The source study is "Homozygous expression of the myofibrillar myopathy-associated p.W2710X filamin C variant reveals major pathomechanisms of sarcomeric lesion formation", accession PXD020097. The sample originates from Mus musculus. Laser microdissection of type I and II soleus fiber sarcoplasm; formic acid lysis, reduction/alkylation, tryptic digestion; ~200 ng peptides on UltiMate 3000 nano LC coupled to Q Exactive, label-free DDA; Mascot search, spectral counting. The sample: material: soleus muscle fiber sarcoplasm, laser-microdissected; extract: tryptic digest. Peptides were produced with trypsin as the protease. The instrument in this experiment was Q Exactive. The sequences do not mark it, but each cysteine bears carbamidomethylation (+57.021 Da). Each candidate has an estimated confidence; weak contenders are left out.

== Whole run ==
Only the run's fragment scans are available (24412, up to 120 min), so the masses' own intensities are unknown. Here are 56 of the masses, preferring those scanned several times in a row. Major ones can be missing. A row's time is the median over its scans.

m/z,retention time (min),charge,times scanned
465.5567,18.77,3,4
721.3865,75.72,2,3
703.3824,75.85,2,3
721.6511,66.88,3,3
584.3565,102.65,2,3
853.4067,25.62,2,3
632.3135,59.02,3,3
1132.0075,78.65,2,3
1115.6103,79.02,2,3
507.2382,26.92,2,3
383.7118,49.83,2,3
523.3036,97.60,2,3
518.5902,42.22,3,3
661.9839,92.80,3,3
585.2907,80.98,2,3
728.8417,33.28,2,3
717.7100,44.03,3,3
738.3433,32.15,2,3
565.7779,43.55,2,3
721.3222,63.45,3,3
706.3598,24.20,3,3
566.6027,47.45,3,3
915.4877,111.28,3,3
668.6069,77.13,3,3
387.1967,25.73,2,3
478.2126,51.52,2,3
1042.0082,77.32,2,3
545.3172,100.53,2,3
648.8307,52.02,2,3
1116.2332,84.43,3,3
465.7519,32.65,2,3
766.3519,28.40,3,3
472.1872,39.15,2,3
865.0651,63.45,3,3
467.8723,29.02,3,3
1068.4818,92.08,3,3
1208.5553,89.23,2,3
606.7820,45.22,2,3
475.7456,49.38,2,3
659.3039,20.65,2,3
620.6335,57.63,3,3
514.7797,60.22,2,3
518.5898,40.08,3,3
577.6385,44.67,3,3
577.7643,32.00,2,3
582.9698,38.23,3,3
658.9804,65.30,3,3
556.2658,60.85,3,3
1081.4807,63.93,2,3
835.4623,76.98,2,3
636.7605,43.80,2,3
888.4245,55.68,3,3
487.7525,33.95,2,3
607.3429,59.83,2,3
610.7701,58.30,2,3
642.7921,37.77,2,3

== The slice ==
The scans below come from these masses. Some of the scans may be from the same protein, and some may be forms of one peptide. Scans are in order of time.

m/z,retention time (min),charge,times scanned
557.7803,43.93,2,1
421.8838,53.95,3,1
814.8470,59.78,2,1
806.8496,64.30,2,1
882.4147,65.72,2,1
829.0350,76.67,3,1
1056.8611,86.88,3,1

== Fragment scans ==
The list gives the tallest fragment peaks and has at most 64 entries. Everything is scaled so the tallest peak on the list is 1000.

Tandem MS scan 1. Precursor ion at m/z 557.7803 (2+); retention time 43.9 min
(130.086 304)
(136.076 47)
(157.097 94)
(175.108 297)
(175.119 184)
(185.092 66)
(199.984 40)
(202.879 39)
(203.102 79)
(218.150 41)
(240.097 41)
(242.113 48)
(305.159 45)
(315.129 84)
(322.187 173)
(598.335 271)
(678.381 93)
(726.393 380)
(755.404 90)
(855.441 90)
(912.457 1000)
Top hit: TTGEQYIFR
Confidence in the match: confident
Fragment assignments:
(130.086 304) = unknown
(136.076 47) = immonium Y
(157.097 94) = unknown
(175.108 297) = a2+
(175.119 184) = y1+
(185.092 66) = b2-H2O+
(199.984 40) = unknown
(202.879 39) = unknown
(203.102 79) = b2+
(218.150 41) = unknown
(240.097 41) = unknown
(242.113 48) = b3-H2O+
(305.159 45) = y2-NH3+
(315.129 84) = int(GEQ)
(322.187 173) = y2+
(598.335 271) = y4+
(678.381 93) = unknown
(726.393 380) = y5+
(755.404 90) = unknown
(855.441 90) = y6+
(912.457 1000) = y7+

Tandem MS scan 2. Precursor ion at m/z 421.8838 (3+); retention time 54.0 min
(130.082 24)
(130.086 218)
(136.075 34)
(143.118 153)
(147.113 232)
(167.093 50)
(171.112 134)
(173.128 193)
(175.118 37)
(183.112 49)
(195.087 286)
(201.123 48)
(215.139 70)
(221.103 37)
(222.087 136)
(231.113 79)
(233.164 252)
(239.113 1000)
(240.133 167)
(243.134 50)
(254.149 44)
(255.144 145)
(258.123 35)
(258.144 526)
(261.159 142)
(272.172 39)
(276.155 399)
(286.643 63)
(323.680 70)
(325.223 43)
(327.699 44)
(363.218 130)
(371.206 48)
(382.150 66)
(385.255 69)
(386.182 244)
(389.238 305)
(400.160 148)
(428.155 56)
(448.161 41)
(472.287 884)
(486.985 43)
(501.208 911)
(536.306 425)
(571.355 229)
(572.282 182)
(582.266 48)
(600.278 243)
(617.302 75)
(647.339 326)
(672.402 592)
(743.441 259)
Top hit: THFDVQFLEK
Confidence in the match: confident
Fragment assignments:
(130.082 24) = unknown
(130.086 218) = y1-NH3+
(136.075 34) = unknown
(143.118 153) = unknown
(147.113 232) = y1+
(167.093 50) = unknown
(171.112 134) = unknown
(173.128 193) = unknown
(175.118 37) = unknown
(183.112 49) = unknown
(195.087 286) = unknown
(201.123 48) = unknown
(215.139 70) = int(LE-CO)
(221.103 37) = b2-H2O+
(222.087 136) = unknown
(231.113 79) = unknown
(233.164 252) = int(FL-CO)
(239.113 1000) = b2+
(240.133 167) = unknown
(243.134 50) = int(LE)
(254.149 44) = unknown
(255.144 145) = unknown
(258.123 35) = unknown
(258.144 526) = y2-H2O+
(261.159 142) = int(FL)
(272.172 39) = unknown
(276.155 399) = y2+
(286.643 63) = unknown
(323.680 70) = y5-H2O++
(325.223 43) = unknown
(327.699 44) = unknown
(363.218 130) = unknown
(371.206 48) = unknown
(382.150 66) = unknown
(385.255 69) = unknown
(386.182 244) = b3+
(389.238 305) = y3+
(400.160 148) = int(HFD)
(428.155 56) = unknown
(448.161 41) = unknown
(472.287 884) = unknown
(486.985 43) = unknown
(501.208 911) = b4+
(536.306 425) = y4+
(571.355 229) = unknown
(572.282 182) = a5+
(582.266 48) = b5-H2O+
(600.278 243) = b5+
(617.302 75) = unknown
(647.339 326) = y5-NH3+
(672.402 592) = unknown
(743.441 259) = unknown

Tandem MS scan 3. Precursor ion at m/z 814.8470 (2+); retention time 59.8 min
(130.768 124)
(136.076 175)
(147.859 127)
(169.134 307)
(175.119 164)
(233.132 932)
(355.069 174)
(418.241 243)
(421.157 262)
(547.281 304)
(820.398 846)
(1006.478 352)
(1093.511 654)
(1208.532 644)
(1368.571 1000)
Top hit: M[+15.9949]LCDSWCIEAATR
Confidence in the match: confident
Fragment assignments:
(130.768 124) = unknown
(136.076 175) = unknown
(147.859 127) = unknown
(169.134 307) = unknown
(175.119 164) = y1+
(233.132 932) = a2+
(355.069 174) = unknown
(418.241 243) = y4+
(421.157 262) = b3+
(547.281 304) = y5+
(820.398 846) = y7+
(1006.478 352) = y8+
(1093.511 654) = y9+
(1208.532 644) = y10+
(1368.571 1000) = y11+

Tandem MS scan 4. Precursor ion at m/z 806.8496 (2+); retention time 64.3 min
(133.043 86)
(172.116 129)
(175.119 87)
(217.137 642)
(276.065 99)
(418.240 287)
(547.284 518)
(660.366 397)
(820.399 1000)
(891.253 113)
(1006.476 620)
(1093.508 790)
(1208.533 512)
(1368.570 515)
Relative to scan 3, this peptide measures about 15.99 Da lighter. Shared peaks include scan 3's y1+, y4+, y5+, y7+, y8+, y9+, y10+ and y11+.
Top hit: MLCDSWCIEAATR
Confidence in the match: confident
Fragment assignments:
(133.043 86) = immonium C(cam)
(172.116 129) = unknown
(175.119 87) = y1+
(217.137 642) = a2+
(276.065 99) = int(CD)
(418.240 287) = y4+
(547.284 518) = y5+
(660.366 397) = y6+
(820.399 1000) = y7+
(891.253 113) = unknown
(1006.476 620) = y8+
(1093.508 790) = y9+
(1208.533 512) = y10+
(1368.570 515) = y11+

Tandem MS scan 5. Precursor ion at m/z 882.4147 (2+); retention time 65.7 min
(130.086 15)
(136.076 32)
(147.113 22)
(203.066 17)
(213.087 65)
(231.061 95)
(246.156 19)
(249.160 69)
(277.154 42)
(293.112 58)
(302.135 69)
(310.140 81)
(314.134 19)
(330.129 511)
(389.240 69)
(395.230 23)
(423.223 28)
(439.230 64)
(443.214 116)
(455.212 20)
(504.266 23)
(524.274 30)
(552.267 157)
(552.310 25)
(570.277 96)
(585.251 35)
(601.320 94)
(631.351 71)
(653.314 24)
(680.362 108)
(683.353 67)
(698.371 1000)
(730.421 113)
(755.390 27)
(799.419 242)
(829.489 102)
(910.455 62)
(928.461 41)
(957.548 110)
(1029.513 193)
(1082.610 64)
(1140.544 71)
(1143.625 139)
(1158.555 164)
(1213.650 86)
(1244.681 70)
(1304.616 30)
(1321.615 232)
Top hit: DDVLYETETPPDLEK
Confidence in the match: confident
Fragment assignments:
(130.086 15) = y1-NH3+
(136.076 32) = immonium Y
(147.113 22) = y1+
(203.066 17) = a2+
(213.087 65) = int(PD)
(231.061 95) = b2+
(246.156 19) = unknown
(249.160 69) = int(LY-CO)
(277.154 42) = int(LY)
(293.112 58) = int(YE)
(302.135 69) = a3+
(310.140 81) = int(PPD)
(314.134 19) = unknown
(330.129 511) = b3+
(389.240 69) = y3+
(395.230 23) = unknown
(423.223 28) = int(PPDL)
(439.230 64) = unknown
(443.214 116) = b4+
(455.212 20) = int(PDLE)
(504.266 23) = y4+
(524.274 30) = unknown
(552.267 157) = int(PPDLE)
(552.310 25) = unknown
(570.277 96) = unknown
(585.251 35) = unknown
(601.320 94) = y5+
(631.351 71) = unknown
(653.314 24) = unknown
(680.362 108) = y6-H2O+
(683.353 67) = unknown
(698.371 1000) = y6+
(730.421 113) = unknown
(755.390 27) = unknown
(799.419 242) = y7+
(829.489 102) = unknown
(910.455 62) = y8-H2O+
(928.461 41) = y8+
(957.548 110) = unknown
(1029.513 193) = y9+
(1082.610 64) = unknown
(1140.544 71) = y10-H2O+
(1143.625 139) = unknown
(1158.555 164) = y10+
(1213.650 86) = unknown
(1244.681 70) = unknown
(1304.616 30) = unknown
(1321.615 232) = y11+
Further peaks fit a co-eluting peptide: ETTSTTWQVVSQAVAR, charge 2, m/z 882.45; its peaks: 246.156: y2+, 631.351: y6+, 730.421: y7+, 829.489: y8+, 957.548: y9+, 1143.625: y10+, 1244.681: y11+

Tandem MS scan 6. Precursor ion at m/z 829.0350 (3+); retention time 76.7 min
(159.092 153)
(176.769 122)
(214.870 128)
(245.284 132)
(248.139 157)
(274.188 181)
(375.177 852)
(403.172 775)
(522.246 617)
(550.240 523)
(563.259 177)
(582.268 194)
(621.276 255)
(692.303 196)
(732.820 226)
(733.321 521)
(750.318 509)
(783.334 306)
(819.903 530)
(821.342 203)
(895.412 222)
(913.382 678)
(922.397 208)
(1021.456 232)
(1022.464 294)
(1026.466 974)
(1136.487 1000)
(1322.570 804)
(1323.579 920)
Top hit: [-17.0265]-QGPHFAEYLHWDVTEECEVR
Confidence in the match: confident
Fragment assignments:
(159.092 153) = immonium W
(176.769 122) = unknown
(214.870 128) = unknown
(245.284 132) = unknown
(248.139 157) = unknown
(274.188 181) = y2+
(375.177 852) = a4+
(403.172 775) = b4+
(522.246 617) = a5+
(550.240 523) = b5+
(563.259 177) = y4+
(582.268 194) = b10++
(621.276 255) = b6+
(692.303 196) = y5+
(732.820 226) = b12++
(733.321 521) = unknown
(750.318 509) = b7+
(783.334 306) = unknown
(819.903 530) = unknown
(821.342 203) = y6+
(895.412 222) = unknown
(913.382 678) = b8+
(922.397 208) = y7+
(1021.456 232) = y8+
(1022.464 294) = y8+ isotope
(1026.466 974) = b9+
(1136.487 1000) = y9+
(1322.570 804) = y10+
(1323.579 920) = y10+ isotope

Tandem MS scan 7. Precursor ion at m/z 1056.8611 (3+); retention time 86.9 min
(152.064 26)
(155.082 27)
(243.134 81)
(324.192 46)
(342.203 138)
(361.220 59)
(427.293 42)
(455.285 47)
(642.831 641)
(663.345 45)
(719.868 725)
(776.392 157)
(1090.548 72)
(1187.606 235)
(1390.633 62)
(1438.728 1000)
Top hit: EIVIYQDDLEGDVQIPGPPTNVQASEVSR
Confidence in the match: probable
Fragment assignments:
(152.064 26) = unknown
(155.082 27) = int(PG)
(243.134 81) = b2+
(324.192 46) = b3-H2O+
(342.203 138) = b3+
(361.220 59) = y3+
(427.293 42) = a4+
(455.285 47) = b4+
(642.831 641) = y12++
(663.345 45) = unknown
(719.868 725) = y14++
(776.392 157) = y7+
(1090.548 72) = y10+
(1187.606 235) = y11+
(1390.633 62) = b12+
(1438.728 1000) = y14+

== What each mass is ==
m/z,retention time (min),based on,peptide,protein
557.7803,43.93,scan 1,TTGEQYIFR,Myom2
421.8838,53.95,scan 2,THFDVQFLEK,Myom2
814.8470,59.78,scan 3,M[+15.9949]LCDSWCIEAATR,Acadvl
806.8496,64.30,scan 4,MLCDSWCIEAATR,Acadvl
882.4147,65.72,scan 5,DDVLYETETPPDLEK,Myom2
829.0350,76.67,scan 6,[-17.0265]-QGPHFAEYLHWDVTEECEVR,Myom2
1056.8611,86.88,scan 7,EIVIYQDDLEGDVQIPGPPTNVQASEVSR,Myom2

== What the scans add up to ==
- Scans 1, 2, 5, 6 and 7: 5 peptides of Myomesin 2 (Myom2, Q14BI5). These scans cover residues 274-283, 496-524, 675-683, 1128-1147 and 1166-1180 of its 1463 residues.